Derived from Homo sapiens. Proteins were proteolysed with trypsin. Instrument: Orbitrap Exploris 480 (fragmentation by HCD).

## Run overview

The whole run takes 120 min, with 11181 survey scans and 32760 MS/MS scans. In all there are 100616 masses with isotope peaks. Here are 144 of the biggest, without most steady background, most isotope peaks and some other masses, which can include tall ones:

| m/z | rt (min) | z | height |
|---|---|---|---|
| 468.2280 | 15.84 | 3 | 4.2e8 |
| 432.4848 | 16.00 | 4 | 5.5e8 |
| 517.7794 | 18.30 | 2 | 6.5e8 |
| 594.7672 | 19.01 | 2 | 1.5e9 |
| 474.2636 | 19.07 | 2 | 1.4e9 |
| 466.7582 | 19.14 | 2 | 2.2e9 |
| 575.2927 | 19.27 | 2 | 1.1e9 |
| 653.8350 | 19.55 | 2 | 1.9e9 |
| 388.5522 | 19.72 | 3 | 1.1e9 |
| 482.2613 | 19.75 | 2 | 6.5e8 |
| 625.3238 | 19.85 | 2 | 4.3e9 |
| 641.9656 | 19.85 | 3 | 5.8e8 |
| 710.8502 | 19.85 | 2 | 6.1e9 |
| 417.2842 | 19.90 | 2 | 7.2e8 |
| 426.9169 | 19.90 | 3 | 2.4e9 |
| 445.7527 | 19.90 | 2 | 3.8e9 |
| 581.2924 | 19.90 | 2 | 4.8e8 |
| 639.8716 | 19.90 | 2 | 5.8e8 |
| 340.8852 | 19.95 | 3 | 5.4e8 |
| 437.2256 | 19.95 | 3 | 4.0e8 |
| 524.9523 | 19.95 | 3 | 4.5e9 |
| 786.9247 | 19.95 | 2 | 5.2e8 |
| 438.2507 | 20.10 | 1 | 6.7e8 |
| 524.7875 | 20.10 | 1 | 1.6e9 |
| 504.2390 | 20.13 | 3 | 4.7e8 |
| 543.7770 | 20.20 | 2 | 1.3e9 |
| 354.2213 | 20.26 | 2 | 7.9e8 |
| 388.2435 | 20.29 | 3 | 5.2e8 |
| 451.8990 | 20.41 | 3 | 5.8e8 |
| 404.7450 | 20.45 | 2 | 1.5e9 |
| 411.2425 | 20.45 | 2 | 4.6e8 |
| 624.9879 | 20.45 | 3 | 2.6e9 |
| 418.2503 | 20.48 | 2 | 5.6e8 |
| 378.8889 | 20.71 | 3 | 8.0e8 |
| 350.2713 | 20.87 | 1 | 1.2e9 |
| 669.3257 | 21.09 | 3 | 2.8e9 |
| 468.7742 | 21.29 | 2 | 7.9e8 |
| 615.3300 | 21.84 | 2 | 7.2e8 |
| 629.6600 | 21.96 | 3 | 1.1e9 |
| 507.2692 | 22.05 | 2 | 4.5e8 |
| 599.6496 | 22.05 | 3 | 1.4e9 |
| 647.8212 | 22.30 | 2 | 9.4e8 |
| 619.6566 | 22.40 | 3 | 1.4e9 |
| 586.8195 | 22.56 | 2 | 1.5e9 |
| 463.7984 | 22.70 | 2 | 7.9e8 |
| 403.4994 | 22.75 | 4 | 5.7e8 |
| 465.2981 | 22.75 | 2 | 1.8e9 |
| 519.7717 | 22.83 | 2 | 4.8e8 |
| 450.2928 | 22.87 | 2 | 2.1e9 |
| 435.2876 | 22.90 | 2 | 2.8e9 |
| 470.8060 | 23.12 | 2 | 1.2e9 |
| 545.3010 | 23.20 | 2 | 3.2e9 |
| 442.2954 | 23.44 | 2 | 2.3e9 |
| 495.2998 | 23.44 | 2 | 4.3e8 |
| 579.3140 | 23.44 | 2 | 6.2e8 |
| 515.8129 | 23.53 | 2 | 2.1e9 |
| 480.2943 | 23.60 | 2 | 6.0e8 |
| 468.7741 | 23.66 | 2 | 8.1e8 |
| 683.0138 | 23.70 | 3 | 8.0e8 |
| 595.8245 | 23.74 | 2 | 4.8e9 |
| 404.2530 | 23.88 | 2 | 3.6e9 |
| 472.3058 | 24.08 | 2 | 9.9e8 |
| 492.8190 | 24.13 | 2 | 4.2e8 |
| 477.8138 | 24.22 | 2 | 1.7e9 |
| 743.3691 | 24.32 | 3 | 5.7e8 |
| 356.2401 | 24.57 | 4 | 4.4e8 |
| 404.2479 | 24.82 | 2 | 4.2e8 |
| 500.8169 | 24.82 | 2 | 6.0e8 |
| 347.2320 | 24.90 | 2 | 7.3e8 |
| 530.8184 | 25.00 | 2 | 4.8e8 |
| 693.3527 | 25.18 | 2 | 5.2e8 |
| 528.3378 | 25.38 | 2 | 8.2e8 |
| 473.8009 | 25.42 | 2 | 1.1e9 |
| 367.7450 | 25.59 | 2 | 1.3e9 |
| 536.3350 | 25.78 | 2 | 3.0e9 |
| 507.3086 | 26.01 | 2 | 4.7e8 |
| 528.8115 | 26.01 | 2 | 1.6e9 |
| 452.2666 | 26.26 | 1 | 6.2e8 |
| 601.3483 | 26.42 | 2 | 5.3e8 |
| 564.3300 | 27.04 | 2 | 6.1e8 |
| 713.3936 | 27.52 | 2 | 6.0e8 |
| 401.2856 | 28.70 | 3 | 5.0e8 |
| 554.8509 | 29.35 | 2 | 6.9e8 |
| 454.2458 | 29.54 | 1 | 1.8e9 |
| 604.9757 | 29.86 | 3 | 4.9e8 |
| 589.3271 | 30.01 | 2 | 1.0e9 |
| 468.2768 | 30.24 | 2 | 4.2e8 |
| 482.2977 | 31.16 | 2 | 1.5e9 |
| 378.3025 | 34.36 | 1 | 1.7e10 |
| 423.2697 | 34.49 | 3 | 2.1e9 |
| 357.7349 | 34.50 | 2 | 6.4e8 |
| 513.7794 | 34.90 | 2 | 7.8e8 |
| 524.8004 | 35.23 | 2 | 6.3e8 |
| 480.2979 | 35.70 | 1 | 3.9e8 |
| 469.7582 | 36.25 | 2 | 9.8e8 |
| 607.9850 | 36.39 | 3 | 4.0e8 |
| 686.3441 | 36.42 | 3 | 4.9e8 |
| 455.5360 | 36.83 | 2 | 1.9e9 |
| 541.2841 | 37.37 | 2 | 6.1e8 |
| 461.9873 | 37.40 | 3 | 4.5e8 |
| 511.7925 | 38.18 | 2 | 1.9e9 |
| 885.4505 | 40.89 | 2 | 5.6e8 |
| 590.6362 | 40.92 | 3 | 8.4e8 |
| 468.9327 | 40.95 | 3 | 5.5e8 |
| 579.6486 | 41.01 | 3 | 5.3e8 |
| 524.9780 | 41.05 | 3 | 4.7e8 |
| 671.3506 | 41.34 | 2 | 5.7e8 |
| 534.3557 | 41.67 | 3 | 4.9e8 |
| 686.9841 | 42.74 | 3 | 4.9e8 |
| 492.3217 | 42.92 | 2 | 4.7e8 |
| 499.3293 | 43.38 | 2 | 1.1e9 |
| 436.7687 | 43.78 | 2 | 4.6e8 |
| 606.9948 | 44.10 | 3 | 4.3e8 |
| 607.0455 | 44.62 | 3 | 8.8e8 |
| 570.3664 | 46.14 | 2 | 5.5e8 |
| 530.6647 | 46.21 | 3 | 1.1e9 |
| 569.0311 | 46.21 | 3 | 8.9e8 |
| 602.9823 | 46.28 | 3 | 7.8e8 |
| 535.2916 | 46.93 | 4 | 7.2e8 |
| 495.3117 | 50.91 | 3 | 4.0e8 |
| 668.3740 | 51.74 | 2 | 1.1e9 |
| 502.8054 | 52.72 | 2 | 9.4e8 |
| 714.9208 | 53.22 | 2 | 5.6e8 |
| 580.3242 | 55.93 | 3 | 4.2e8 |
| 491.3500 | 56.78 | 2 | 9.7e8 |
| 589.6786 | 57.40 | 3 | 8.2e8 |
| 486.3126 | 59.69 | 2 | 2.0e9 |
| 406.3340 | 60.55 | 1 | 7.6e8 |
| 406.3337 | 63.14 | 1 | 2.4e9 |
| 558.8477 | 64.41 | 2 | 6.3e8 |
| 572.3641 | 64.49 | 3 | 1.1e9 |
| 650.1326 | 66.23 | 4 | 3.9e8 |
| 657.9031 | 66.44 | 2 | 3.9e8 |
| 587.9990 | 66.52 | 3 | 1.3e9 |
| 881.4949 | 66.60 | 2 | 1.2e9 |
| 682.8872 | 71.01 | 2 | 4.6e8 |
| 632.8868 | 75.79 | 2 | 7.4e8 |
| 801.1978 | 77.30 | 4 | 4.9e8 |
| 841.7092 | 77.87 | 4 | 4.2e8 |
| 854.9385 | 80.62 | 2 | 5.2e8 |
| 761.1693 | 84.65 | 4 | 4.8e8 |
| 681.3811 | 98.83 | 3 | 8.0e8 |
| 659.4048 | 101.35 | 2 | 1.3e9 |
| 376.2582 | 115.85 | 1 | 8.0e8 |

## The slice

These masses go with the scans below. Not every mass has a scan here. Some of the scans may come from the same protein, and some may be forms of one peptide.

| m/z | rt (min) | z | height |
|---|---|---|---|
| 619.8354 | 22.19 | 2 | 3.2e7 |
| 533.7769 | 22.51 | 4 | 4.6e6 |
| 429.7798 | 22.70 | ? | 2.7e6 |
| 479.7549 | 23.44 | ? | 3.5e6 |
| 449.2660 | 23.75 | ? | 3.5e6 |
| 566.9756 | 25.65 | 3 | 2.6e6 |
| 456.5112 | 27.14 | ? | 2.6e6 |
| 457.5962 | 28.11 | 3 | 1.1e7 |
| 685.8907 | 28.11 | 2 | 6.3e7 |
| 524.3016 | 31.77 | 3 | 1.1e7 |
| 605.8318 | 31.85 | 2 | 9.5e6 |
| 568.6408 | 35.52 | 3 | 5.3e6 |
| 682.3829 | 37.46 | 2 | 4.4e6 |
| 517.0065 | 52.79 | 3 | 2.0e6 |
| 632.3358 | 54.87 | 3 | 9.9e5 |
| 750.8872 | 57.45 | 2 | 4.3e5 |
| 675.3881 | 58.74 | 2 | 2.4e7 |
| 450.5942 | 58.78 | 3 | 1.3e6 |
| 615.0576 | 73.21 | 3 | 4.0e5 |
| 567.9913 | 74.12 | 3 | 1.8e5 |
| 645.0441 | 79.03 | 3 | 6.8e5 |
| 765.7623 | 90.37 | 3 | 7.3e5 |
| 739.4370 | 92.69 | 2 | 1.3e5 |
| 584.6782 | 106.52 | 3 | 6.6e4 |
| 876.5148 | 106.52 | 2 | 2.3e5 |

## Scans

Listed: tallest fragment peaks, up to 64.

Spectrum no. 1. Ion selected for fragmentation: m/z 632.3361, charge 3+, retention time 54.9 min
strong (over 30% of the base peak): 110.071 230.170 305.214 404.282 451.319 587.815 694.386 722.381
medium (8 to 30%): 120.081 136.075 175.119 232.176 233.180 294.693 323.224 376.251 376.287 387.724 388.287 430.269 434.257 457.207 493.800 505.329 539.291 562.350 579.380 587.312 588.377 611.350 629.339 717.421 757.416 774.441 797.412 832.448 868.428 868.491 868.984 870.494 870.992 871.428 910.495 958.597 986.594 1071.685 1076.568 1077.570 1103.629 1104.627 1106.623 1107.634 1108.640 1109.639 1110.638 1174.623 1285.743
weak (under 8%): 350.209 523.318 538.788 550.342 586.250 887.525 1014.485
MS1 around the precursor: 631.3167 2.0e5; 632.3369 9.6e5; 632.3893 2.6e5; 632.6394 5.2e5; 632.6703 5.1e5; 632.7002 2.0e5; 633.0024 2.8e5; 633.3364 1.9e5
Explained peaks:
mz,ion
451.319,y1 +K[TMTpro]
588.377,y2 +H
294.693,y2++
717.421,y3 +E
832.448,y4 +D
1076.568,y6 +PF
538.788,y6++
587.312,y7++ +P
404.282,b1 +[TMTpro]-V
505.329,b2 +T
562.350,b3 +G
722.381,b4 +C[Carbamidomethyl]
350.209,y3-H2O++
376.287,a1
694.386,a4
457.207,int(PPFD)
586.250,int(PPFDE)
110.071,imm. H
120.081,imm. F
305.214,tag ion
539.291,y6++ iso1
Sequence: [TMTpro]-VTGC[Carbamidomethyl]PPFDEHK[TMTpro], probability 99%
Protein: von Willebrand factor (VWF, P04275)

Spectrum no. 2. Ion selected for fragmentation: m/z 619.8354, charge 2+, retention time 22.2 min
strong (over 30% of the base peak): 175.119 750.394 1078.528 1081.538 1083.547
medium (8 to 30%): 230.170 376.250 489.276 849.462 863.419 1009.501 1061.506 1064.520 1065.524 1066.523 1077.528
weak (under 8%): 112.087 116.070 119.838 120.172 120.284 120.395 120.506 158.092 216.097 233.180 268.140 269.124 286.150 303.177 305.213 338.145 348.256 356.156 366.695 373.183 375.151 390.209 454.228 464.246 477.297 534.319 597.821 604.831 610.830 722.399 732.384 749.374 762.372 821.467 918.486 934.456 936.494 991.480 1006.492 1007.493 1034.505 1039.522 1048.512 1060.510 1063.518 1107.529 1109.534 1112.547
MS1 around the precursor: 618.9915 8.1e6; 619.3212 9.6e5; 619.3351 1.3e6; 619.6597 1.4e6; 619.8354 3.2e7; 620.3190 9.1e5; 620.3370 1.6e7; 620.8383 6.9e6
Explained peaks:
mz,ion
175.119,y1 +R
303.177,y2 +Q
390.209,y3 +S
489.276,y4 +V
762.372,y7 +GSE
863.419,y8 +T
376.250,b1 +[TMTpro]-A
477.297,b2 +T
534.319,b3 +G
750.394,b5 +SE
849.462,b6 +V
936.494,b7 +S
158.092,y1-NH3
286.150,y2-NH3
373.183,y3-NH3
732.384,b5-H2O
918.486,b7-H2O
348.256,a1
722.399,a5
821.467,a6
610.830,precursor-H2O++
375.151,int(TGSE)
112.087,imm. R-NH3
305.213,tag ion
Sequence: [TMTpro]-ATGSEVSQR, probability 99%
Protein: Desmoplakin (DSP, P15924)

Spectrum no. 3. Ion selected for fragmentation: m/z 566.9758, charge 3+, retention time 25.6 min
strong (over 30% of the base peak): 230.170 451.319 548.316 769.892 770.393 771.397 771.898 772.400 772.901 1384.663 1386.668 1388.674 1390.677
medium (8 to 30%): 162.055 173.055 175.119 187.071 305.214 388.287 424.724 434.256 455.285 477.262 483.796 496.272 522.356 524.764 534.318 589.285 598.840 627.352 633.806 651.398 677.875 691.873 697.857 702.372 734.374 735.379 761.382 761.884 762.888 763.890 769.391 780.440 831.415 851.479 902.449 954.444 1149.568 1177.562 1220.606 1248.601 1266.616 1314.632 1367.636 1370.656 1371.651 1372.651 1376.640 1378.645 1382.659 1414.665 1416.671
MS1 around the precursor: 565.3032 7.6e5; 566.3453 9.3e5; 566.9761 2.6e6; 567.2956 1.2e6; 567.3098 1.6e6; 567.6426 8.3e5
Explained peaks:
mz,ion
451.319,y1 +K[TMTpro]
522.356,y2 +A
651.398,y3 +E
780.440,y4 +E
851.479,y5 +A
434.256,b1 +[TMTpro]-E
424.724,b4++ +RQ[Deamidated]E
524.764,b6++ +AE
1177.562,b7 +E
589.285,b7++
1248.601,b8 +A
702.372,b3-NH3
831.415,b4-NH3
902.449,b5-NH3
1149.568,a7
1220.606,a8
305.214,tag ion
Sequence: [TMTpro]-ERQ[Deamidated]EAEEAK[TMTpro], probability 99%
Protein: Moesin (MSN, P26038)

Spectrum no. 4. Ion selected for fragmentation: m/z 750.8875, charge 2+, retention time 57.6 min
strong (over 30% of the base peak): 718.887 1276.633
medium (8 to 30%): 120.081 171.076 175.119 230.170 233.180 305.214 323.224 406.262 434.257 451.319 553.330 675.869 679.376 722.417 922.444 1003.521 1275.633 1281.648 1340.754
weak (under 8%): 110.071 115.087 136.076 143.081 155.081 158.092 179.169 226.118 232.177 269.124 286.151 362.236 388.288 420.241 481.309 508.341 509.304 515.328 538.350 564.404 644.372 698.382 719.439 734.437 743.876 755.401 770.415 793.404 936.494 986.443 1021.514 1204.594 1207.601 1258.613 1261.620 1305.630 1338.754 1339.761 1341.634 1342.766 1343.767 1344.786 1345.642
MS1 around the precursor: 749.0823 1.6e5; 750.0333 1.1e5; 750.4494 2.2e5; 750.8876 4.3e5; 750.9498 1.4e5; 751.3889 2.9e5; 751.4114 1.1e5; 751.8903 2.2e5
Explained peaks:
mz,ion
175.119,y1 +R
515.328,y4 +VIQ
644.372,y5 +E
434.257,b1 +[TMTpro]-E
986.443,b5
158.092,y1-NH3
286.151,y2-NH3
755.401,y6-H2O
1003.521,y8-CH4SO
793.404,b4-CH4SO
922.444,b5-CH4SO
1021.514,b6-CH4SO
406.262,a1
553.330,a2
718.887,precursor-CH4SO++
120.081,imm. F
305.214,tag ion
Sequence: [TMTpro]-EFM[Oxidation]EEVIQR, probability 65%
Protein: von Willebrand factor (VWF, P04275), if the peptide is right

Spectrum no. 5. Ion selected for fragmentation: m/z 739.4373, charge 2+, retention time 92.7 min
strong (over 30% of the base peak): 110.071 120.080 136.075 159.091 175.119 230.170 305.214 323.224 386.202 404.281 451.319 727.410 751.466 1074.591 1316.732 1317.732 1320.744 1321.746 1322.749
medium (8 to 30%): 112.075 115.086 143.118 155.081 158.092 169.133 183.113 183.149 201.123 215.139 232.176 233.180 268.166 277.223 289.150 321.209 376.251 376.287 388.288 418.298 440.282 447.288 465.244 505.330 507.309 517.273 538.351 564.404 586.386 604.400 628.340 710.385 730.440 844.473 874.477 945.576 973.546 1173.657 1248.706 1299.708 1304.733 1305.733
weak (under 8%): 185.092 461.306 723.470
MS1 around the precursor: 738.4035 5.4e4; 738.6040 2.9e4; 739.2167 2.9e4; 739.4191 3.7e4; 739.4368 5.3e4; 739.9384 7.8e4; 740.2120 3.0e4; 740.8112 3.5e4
Explained peaks:
mz,ion
175.119,y1 +R
517.273,y5
727.410,y7 +PI
874.477,y8 +F
973.546,y9 +V
1074.591,y10 +T
404.281,b1 +[TMTpro]-V
505.330,b2 +T
604.400,b3 +V
751.466,b4 +F
158.092,y1-NH3
710.385,y7-NH3
586.386,b3-H2O
376.287,a1
723.470,a4
268.166,int(PIG)
120.080,imm. F
305.214,tag ion
Sequence: [TMTpro]-VTVFPIGIGDR, probability 99%
Protein: von Willebrand factor (VWF, P04275)

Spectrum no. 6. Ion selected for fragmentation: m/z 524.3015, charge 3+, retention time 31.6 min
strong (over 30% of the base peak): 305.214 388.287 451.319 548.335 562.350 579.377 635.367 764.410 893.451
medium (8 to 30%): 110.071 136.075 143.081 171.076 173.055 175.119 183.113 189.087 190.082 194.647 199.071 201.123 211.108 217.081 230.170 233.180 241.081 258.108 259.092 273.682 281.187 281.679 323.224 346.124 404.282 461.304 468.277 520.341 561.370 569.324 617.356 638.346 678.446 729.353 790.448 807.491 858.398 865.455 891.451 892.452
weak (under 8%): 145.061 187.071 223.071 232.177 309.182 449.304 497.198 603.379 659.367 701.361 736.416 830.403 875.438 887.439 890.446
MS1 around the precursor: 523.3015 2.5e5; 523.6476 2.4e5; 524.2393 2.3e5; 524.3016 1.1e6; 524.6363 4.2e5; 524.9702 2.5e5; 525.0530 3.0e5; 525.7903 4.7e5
Explained peaks:
mz,ion
451.319,y1 +K[TMTpro]
579.377,y2 +Q
678.446,y3 +V
807.491,y4 +E
548.335,b2 +DK[TMTpro]
635.367,b3 +S
764.410,b4 +E
893.451,b5 +E
561.370,y2-H2O
562.350,y2-NH3
281.679,y2-NH3++
617.356,b3-H2O
309.182,b3-H2O++
875.438,b5-H2O
520.341,a2
736.416,a4
865.455,a5
189.087,int(SE-CO)
199.071,int(SE-H2O)
217.081,int(SE)
241.081,int(EE-H2O)
259.092,int(EE)
346.124,int(SEE)
305.214,tag ion
Sequence: DK[TMTpro]SEEVQK[TMTpro], probability 99%
Protein: Desmoplakin (DSP, P15924)

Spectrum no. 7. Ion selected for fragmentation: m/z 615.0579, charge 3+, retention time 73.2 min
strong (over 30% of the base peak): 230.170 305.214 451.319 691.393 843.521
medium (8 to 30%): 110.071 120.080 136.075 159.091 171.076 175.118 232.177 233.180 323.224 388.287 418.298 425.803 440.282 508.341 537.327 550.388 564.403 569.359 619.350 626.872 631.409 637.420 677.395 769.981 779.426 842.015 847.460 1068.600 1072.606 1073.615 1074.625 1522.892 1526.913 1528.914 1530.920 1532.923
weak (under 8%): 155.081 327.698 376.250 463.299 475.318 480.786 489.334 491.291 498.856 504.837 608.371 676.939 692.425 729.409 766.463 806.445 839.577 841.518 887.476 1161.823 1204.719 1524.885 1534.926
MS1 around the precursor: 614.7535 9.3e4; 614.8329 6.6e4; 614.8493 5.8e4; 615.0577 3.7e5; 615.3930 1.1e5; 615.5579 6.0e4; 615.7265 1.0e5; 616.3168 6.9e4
Explained peaks:
mz,ion
451.319,y1 +K[TMTpro]
564.403,y2 +I
498.856,y3++ +K[TMTpro]
676.939,y6++ +QLD
491.291,b1 +[TMTpro]-W
619.350,b2 +Q
847.460,b4 +LD
463.299,a1
159.091,imm. W
305.214,tag ion
Sequence: [TMTpro]-WQLDK[TMTpro]IK[TMTpro], probability 95%
Protein: Desmoplakin (DSP, P15924)

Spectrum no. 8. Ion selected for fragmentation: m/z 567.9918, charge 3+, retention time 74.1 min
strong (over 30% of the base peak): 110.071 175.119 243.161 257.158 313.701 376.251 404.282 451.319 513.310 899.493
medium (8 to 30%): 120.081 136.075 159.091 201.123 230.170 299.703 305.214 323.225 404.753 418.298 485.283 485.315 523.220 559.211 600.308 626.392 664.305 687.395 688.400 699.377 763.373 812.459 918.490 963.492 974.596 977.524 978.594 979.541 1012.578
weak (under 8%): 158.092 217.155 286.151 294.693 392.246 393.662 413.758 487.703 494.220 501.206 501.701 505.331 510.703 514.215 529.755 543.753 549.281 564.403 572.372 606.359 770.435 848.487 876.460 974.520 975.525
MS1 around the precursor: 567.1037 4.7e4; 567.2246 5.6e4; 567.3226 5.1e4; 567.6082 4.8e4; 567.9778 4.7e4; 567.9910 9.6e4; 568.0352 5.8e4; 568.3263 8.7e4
Explained peaks:
mz,ion
175.119,y1 +R
549.281,y4 +VM[Oxidation]Q
664.305,y5 +D
763.373,y6 +V
876.460,y7 +L
963.492,y8 +S
376.251,b1 +[TMTpro]-A
513.310,b2 +H
257.158,b2++
626.392,b3 +L
313.701,b3++
413.758,b5++ +LS
158.092,y1-NH3
286.151,y2-NH3
485.283,y4-CH4SO
600.308,y5-CH4SO
699.377,y6-CH4SO
812.459,y7-CH4SO
899.493,y8-CH4SO
1012.578,y9-CH4SO
404.753,b5-H2O++
485.315,a2
201.123,int(LS)
110.071,imm. H
305.214,tag ion
Sequence: [TMTpro]-AHLLSLVDVM[Oxidation]QR, probability 99%
Protein: von Willebrand factor (VWF, P04275)

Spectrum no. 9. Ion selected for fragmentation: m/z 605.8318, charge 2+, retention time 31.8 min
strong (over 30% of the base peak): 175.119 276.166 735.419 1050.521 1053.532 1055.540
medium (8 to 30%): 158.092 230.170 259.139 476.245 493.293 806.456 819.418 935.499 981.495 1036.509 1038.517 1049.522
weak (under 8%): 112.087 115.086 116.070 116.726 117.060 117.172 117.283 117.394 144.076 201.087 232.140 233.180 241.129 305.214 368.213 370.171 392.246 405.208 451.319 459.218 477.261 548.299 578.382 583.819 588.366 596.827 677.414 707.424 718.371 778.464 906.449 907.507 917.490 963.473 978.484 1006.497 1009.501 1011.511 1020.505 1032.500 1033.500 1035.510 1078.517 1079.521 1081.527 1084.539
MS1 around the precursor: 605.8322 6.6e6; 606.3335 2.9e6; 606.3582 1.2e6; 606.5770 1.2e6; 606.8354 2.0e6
Explained peaks:
mz,ion
175.119,y1 +R
276.166,y2 +T
405.208,y3 +E
476.245,y4 +A
718.371,y6 +LE
819.418,y7 +T
392.246,b1 +[TMTpro]-S
493.293,b2 +T
735.419,b4 +LE
806.456,b5 +A
935.499,b6 +E
158.092,y1-NH3
259.139,y2-NH3
459.218,y4-NH3
588.366,b3-H2O
917.490,b6-H2O
578.382,a3
707.424,a4
778.464,a5
907.507,a6
596.827,precursor-H2O++
112.087,imm. R-NH3
305.214,tag ion
Sequence: [TMTpro]-STLEAETR, probability 99%
Protein: Desmoplakin (DSP, P15924)

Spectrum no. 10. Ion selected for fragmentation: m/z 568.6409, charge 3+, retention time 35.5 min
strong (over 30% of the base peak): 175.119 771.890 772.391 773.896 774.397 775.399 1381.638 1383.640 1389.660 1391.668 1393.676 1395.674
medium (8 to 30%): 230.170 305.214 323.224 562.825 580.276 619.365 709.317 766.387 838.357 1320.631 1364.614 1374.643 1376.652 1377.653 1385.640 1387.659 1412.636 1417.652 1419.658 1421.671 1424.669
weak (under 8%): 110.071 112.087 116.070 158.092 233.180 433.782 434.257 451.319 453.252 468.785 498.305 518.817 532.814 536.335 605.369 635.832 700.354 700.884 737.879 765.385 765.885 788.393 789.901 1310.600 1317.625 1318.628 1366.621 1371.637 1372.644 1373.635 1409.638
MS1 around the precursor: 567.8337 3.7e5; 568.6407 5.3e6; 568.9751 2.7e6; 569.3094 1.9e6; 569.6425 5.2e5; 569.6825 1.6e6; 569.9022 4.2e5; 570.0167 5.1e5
Explained peaks:
mz,ion
175.119,y1 +R
580.276,y4 +LM[Dioxidation]E
709.317,y5 +E
838.357,y6 +E
635.832,y7++ +K[TMTpro]
434.257,b1 +[TMTpro]-E
433.782,b2++ +K[TMTpro]
498.305,b3++ +E
562.825,b4++ +E
619.365,b5++ +L
700.884,b6++ +M[Dioxidation]
158.092,y1-NH3
112.087,imm. R-NH3
305.214,tag ion
Sequence: [TMTpro]-EK[TMTpro]EELM[Dioxidation]ER, probability 90%
Protein: Moesin (MSN, P26038) (or a close relative)

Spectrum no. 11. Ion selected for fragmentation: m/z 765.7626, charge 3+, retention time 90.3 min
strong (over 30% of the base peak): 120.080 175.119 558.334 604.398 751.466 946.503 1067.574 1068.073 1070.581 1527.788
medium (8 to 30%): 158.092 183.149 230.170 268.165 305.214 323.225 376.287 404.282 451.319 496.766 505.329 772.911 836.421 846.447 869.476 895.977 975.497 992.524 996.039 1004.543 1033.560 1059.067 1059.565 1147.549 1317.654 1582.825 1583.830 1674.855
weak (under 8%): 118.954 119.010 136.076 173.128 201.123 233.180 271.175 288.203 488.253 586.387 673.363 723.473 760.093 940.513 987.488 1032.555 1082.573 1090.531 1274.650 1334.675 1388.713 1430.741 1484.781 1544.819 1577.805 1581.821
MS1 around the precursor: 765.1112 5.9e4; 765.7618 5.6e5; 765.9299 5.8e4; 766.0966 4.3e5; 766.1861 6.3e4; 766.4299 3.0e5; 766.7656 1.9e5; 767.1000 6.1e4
Relative to scan 5, this peptide measures about 817.41 Da heavier. Recurring here: that scan's b1, b2, b3, b4 and y1. Moved by the same mass: that scan's y5 to 1334.675 (y12 here), y7 to 1544.819 (y14 here).
Explained peaks:
mz,ion
175.119,y1 +R
288.203,y2 +L
558.334,y5 +AAQ
673.363,y6 +D
836.421,y7 +Y
992.524,y8 +R
496.766,y8++
1334.675,y12
1544.819,y14 +PI
772.911,y14++
846.447,y15++ +F
895.977,y16++ +V
946.503,y17++ +T
404.282,b1 +[TMTpro]-V
505.329,b2 +T
604.398,b3 +V
751.466,b4 +F
869.476,b13++
940.513,b15++ +AA
1004.543,b16++ +Q
158.092,y1-NH3
271.175,y2-NH3
975.497,y8-NH3
488.253,y8-NH3++
1090.531,y9-NH3
1147.549,y10-NH3
1317.654,y12-NH3
1430.741,y13-NH3
1527.788,y14-NH3
1674.855,y15-NH3
586.387,b3-H2O
376.287,a1
723.473,a4
760.093,precursor-NH3+++
173.128,int(TV-CO)
201.123,int(TV)
268.165,int(PIG)
120.080,imm. F
136.076,imm. Y
305.214,tag ion
Sequence: [TMTpro]-VTVFPIGIGDRYDAAQLR, probability 99%
Protein: von Willebrand factor (VWF, P04275)

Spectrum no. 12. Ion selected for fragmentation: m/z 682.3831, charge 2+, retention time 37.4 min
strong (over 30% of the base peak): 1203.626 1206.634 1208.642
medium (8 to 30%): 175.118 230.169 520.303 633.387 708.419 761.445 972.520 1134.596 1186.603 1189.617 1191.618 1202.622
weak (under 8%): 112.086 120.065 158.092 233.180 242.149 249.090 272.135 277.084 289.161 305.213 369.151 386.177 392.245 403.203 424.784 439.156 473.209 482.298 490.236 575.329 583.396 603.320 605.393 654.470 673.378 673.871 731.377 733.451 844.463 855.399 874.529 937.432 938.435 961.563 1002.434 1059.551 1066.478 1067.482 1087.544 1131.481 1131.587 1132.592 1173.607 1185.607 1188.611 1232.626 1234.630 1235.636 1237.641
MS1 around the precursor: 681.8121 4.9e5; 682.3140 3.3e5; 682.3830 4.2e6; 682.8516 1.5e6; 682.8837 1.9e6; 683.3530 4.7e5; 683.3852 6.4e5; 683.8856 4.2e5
Explained peaks:
mz,ion
175.118,y1 +R
289.161,y2 +N
403.203,y3 +N
490.236,y4 +S
603.320,y5 +I
731.377,y6 +Q
844.463,y7 +L
972.520,y8 +Q
392.245,b1 +[TMTpro]-S
520.303,b2 +Q
633.387,b3 +L
761.445,b4 +Q
874.529,b5 +I
961.563,b6 +S
158.092,y1-NH3
272.135,y2-NH3
386.177,y3-NH3
473.209,y4-NH3
605.393,a3
733.451,a4
673.378,precursor-H2O++
673.871,precursor-NH3++
112.086,imm. R-NH3
305.213,tag ion
Sequence: [TMTpro]-SQLQISNNR, probability 99%
Protein: Desmoplakin (DSP, P15924)

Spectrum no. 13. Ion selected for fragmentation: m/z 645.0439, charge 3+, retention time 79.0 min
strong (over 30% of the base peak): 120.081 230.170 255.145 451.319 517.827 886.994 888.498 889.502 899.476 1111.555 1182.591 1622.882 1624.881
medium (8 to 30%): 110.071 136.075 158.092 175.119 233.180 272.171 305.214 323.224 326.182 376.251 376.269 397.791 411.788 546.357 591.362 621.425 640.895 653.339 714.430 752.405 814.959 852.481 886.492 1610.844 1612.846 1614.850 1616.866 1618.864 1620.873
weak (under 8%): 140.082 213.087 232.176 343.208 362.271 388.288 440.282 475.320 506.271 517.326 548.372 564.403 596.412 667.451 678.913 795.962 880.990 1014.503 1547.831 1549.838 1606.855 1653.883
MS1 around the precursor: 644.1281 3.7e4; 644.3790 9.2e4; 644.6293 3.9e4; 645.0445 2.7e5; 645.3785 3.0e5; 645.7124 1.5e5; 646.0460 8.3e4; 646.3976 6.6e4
Explained peaks: none
Sequence: unassigned

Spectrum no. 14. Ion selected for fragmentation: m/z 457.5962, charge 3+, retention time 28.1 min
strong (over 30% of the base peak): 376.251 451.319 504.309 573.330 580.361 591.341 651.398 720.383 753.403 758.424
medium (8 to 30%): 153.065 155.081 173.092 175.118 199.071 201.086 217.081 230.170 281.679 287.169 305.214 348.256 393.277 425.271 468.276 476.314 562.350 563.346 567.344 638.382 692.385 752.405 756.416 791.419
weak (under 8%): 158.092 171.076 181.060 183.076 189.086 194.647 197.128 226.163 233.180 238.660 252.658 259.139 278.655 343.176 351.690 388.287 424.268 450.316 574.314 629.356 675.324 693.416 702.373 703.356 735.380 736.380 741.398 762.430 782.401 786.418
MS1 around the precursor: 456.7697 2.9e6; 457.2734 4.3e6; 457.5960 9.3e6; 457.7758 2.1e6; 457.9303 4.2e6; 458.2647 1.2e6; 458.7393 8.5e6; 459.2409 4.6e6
Explained peaks:
mz,ion
451.319,y1 +K[TMTpro]
226.163,y1++
580.361,y2 +E
651.398,y3 +A
376.251,b1 +[TMTpro]-A
504.309,b2 +Q
591.341,b3 +S
720.383,b4 +E
791.419,b5 +A
562.350,y2-H2O
281.679,y2-H2O++
762.430,y4-H2O
573.330,b3-H2O
574.314,b3-NH3
702.373,b4-H2O
703.356,b4-NH3
348.256,a1
476.314,a2
563.346,a3
692.385,a4
173.092,int(EA-CO)
183.076,int(EA-H2O)
189.086,int(SE-CO)
199.071,int(SE-H2O)
201.086,int(EA)
217.081,int(SE)
305.214,tag ion
Sequence: [TMTpro]-AQSEAEK[TMTpro], probability 99%
Protein: Moesin (MSN, P26038) (or a close relative)

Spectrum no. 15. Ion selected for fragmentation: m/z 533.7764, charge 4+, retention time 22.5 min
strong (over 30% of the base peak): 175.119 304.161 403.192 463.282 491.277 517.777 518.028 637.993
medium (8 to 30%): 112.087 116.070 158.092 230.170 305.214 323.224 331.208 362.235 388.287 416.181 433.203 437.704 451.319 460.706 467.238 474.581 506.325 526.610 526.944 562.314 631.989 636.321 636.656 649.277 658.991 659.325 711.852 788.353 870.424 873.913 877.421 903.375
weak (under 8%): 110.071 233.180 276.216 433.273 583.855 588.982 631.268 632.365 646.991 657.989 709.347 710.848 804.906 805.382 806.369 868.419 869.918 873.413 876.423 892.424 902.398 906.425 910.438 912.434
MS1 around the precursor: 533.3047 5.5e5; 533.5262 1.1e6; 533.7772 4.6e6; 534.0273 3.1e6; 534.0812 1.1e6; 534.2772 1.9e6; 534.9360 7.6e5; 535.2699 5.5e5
Explained peaks:
mz,ion
175.119,y1 +R
304.161,y2 +E
433.203,y3 +E
649.277,y5 +SE
805.382,y6 +R
403.192,y6++
460.706,y7++ +D
491.277,b2 +[TMTpro]-AD
562.314,b3 +A
709.347,b4 +M[Oxidation]
158.092,y1-NH3
416.181,y3-NH3
631.268,y5-H2O
788.353,y6-NH3
902.398,y7-H2O
903.375,y7-NH3
869.918,y12-H2O++
463.282,a2
517.777,precursor-CH4SO++++
112.087,imm. R-NH3
305.214,tag ion
518.028,precursor-CH4SO++++ iso1
870.424,y12-H2O++ iso1
Sequence: [TMTpro]-ADAM[Oxidation]AK[TMTpro]DRSEEER, probability 99%
Protein: Moesin (MSN, P26038)

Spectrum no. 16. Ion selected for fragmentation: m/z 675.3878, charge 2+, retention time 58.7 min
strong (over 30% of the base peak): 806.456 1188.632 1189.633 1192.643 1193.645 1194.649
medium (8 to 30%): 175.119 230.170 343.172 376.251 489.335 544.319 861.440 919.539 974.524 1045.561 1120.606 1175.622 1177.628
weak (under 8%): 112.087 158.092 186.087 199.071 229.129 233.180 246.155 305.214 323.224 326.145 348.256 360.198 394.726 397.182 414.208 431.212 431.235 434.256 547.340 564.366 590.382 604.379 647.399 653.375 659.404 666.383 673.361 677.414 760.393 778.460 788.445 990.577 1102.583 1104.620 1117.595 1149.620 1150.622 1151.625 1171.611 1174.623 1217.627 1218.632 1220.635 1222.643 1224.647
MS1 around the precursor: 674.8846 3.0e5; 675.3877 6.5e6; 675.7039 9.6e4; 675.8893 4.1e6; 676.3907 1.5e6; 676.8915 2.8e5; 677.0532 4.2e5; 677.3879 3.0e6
Explained peaks:
mz,ion
175.119,y1 +R
246.155,y2 +A
360.198,y3 +N
431.235,y4 +A
544.319,y5 +L
673.361,y6 +E
760.393,y7 +S
861.440,y8 +T
974.524,y9 +L
376.251,b1 +[TMTpro]-A
489.335,b2 +L
590.382,b3 +T
677.414,b4 +S
806.456,b5 +E
919.539,b6 +L
990.577,b7 +A
1104.620,b8 +N
158.092,y1-NH3
229.129,y2-NH3
343.172,y3-NH3
414.208,y4-NH3
659.404,b4-H2O
788.445,b5-H2O
348.256,a1
778.460,a5
666.383,precursor-H2O++
431.212,int(LTSE)
112.087,imm. R-NH3
305.214,tag ion
Sequence: [TMTpro]-ALTSELANAR, probability 99%
Protein: Moesin (MSN, P26038)

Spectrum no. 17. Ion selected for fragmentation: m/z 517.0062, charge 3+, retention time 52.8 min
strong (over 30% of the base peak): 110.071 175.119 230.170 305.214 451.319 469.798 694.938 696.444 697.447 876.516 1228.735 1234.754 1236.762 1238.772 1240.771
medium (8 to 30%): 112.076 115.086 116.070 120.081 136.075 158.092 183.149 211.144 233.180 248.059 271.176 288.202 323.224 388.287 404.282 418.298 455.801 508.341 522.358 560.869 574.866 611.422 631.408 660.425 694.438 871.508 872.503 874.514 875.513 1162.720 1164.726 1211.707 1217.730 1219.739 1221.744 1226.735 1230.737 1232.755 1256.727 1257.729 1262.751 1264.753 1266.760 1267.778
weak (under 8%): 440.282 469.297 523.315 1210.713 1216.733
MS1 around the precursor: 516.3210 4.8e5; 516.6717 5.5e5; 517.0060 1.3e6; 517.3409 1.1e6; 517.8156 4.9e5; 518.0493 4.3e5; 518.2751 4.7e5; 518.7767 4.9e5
Explained peaks:
mz,ion
175.119,y1 +R
288.202,y2 +L
611.422,y5 +PII
469.798,b3++ +[TMTpro]-SNK[TMTpro]
574.866,b5++ +PI
631.408,b6++ +I
158.092,y1-NH3
271.176,y2-NH3
305.214,tag ion
Sequence: [TMTpro]-SNK[TMTpro]PIILR, probability 99%
Protein: Desmoplakin (DSP, P15924)

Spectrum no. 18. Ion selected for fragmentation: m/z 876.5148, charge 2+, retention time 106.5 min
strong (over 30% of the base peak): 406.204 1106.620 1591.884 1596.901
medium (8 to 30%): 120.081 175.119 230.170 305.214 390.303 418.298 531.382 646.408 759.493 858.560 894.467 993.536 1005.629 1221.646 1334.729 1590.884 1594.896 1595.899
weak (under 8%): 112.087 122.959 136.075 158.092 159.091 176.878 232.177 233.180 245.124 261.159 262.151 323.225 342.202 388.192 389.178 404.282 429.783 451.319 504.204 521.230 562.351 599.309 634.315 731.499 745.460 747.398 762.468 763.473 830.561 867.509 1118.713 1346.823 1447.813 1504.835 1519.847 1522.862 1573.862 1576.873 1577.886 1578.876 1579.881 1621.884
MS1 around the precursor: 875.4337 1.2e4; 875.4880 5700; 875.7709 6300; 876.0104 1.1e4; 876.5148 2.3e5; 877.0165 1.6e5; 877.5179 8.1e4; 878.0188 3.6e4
Explained peaks:
mz,ion
175.119,y1 +R
262.151,y2 +S
406.204,y4 +GS
521.230,y5 +D
634.315,y6 +L
747.398,y7 +L
894.467,y8 +F
993.536,y9 +V
1106.620,y10 +L
1221.646,y11 +D
1334.729,y12 +L
418.298,b1 +[TMTpro]-L
531.382,b2 +L
646.408,b3 +D
759.493,b4 +L
858.560,b5 +V
1005.629,b6 +F
1118.713,b7 +L
1346.823,b9 +LD
158.092,y1-NH3
245.124,y2-NH3
388.192,y4-H2O
389.178,y4-NH3
504.204,y5-NH3
390.303,a1
731.499,a4
830.561,a5
867.509,precursor-H2O++
261.159,int(FL)
342.202,int(LDL)
112.087,imm. R-NH3
120.081,imm. F
305.214,tag ion
Sequence: [TMTpro]-LLDLVFLLDGSSR, probability 99%
Protein: von Willebrand factor (VWF, P04275)

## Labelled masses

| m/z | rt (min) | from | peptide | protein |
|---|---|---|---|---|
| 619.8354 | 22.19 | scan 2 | [TMTpro]-ATGSEVSQR | DSP |
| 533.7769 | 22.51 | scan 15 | [TMTpro]-ADAM[Oxidation]AK[TMTpro]DRSEEER | MSN |
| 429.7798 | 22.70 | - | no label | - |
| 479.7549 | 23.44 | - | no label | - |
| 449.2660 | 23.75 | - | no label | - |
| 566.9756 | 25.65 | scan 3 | [TMTpro]-ERQ[Deamidated]EAEEAK[TMTpro] | MSN |
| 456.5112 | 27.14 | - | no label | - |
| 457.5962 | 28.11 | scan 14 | [TMTpro]-AQSEAEK[TMTpro] | MSN (or a close relative) |
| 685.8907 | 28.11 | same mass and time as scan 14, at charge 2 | [TMTpro]-AQSEAEK[TMTpro] | MSN (or a close relative) |
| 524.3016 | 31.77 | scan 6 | DK[TMTpro]SEEVQK[TMTpro] | DSP |
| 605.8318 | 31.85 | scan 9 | [TMTpro]-STLEAETR | DSP |
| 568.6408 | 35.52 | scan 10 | [TMTpro]-EK[TMTpro]EELM[Dioxidation]ER | MSN (or a close relative) |
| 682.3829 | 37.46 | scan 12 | [TMTpro]-SQLQISNNR | DSP |
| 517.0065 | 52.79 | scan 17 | [TMTpro]-SNK[TMTpro]PIILR | DSP |
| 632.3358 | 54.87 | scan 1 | [TMTpro]-VTGC[Carbamidomethyl]PPFDEHK[TMTpro] | VWF |
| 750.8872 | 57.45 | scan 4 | [TMTpro]-EFM[Oxidation]EEVIQR (uncertain) | VWF, if the peptide is right |
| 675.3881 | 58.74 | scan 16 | [TMTpro]-ALTSELANAR | MSN |
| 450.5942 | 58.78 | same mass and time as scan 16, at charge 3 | [TMTpro]-ALTSELANAR | MSN |
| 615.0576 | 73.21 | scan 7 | [TMTpro]-WQLDK[TMTpro]IK[TMTpro] | DSP |
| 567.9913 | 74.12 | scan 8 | [TMTpro]-AHLLSLVDVM[Oxidation]QR | VWF |
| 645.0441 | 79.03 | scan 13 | no label | - |
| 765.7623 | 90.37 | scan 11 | [TMTpro]-VTVFPIGIGDRYDAAQLR | VWF |
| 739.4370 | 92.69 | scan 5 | [TMTpro]-VTVFPIGIGDR | VWF |
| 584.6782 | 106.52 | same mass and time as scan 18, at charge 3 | [TMTpro]-LLDLVFLLDGSSR | VWF |
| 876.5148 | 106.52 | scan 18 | [TMTpro]-LLDLVFLLDGSSR | VWF |

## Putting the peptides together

- Scans 1, 5, 8, 11 and 18: 5 peptides of von Willebrand factor (VWF, P04275). These scans cover residues 1275-1287, 1752-1763, 1820-1837 and 2690-2700 of its 2813 residues. Scan 4 may belong here too.
- Scans 2, 6, 7, 9, 12 and 17: 6 peptides of Desmoplakin (DSP, P15924). These scans cover residues 233-239, 457-464, 942-949, 1435-1443, 1754-1762 and 1841-1848 of its 2871 residues.
- Scans 3, 10, 14, 15 and 16: 5 peptides of Moesin (MSN, P26038). These scans cover residues 343-350, 382-388, 392-400, 496-508 and 524-533 of its 577 residues. 2 of the peptides could also come from a close relative.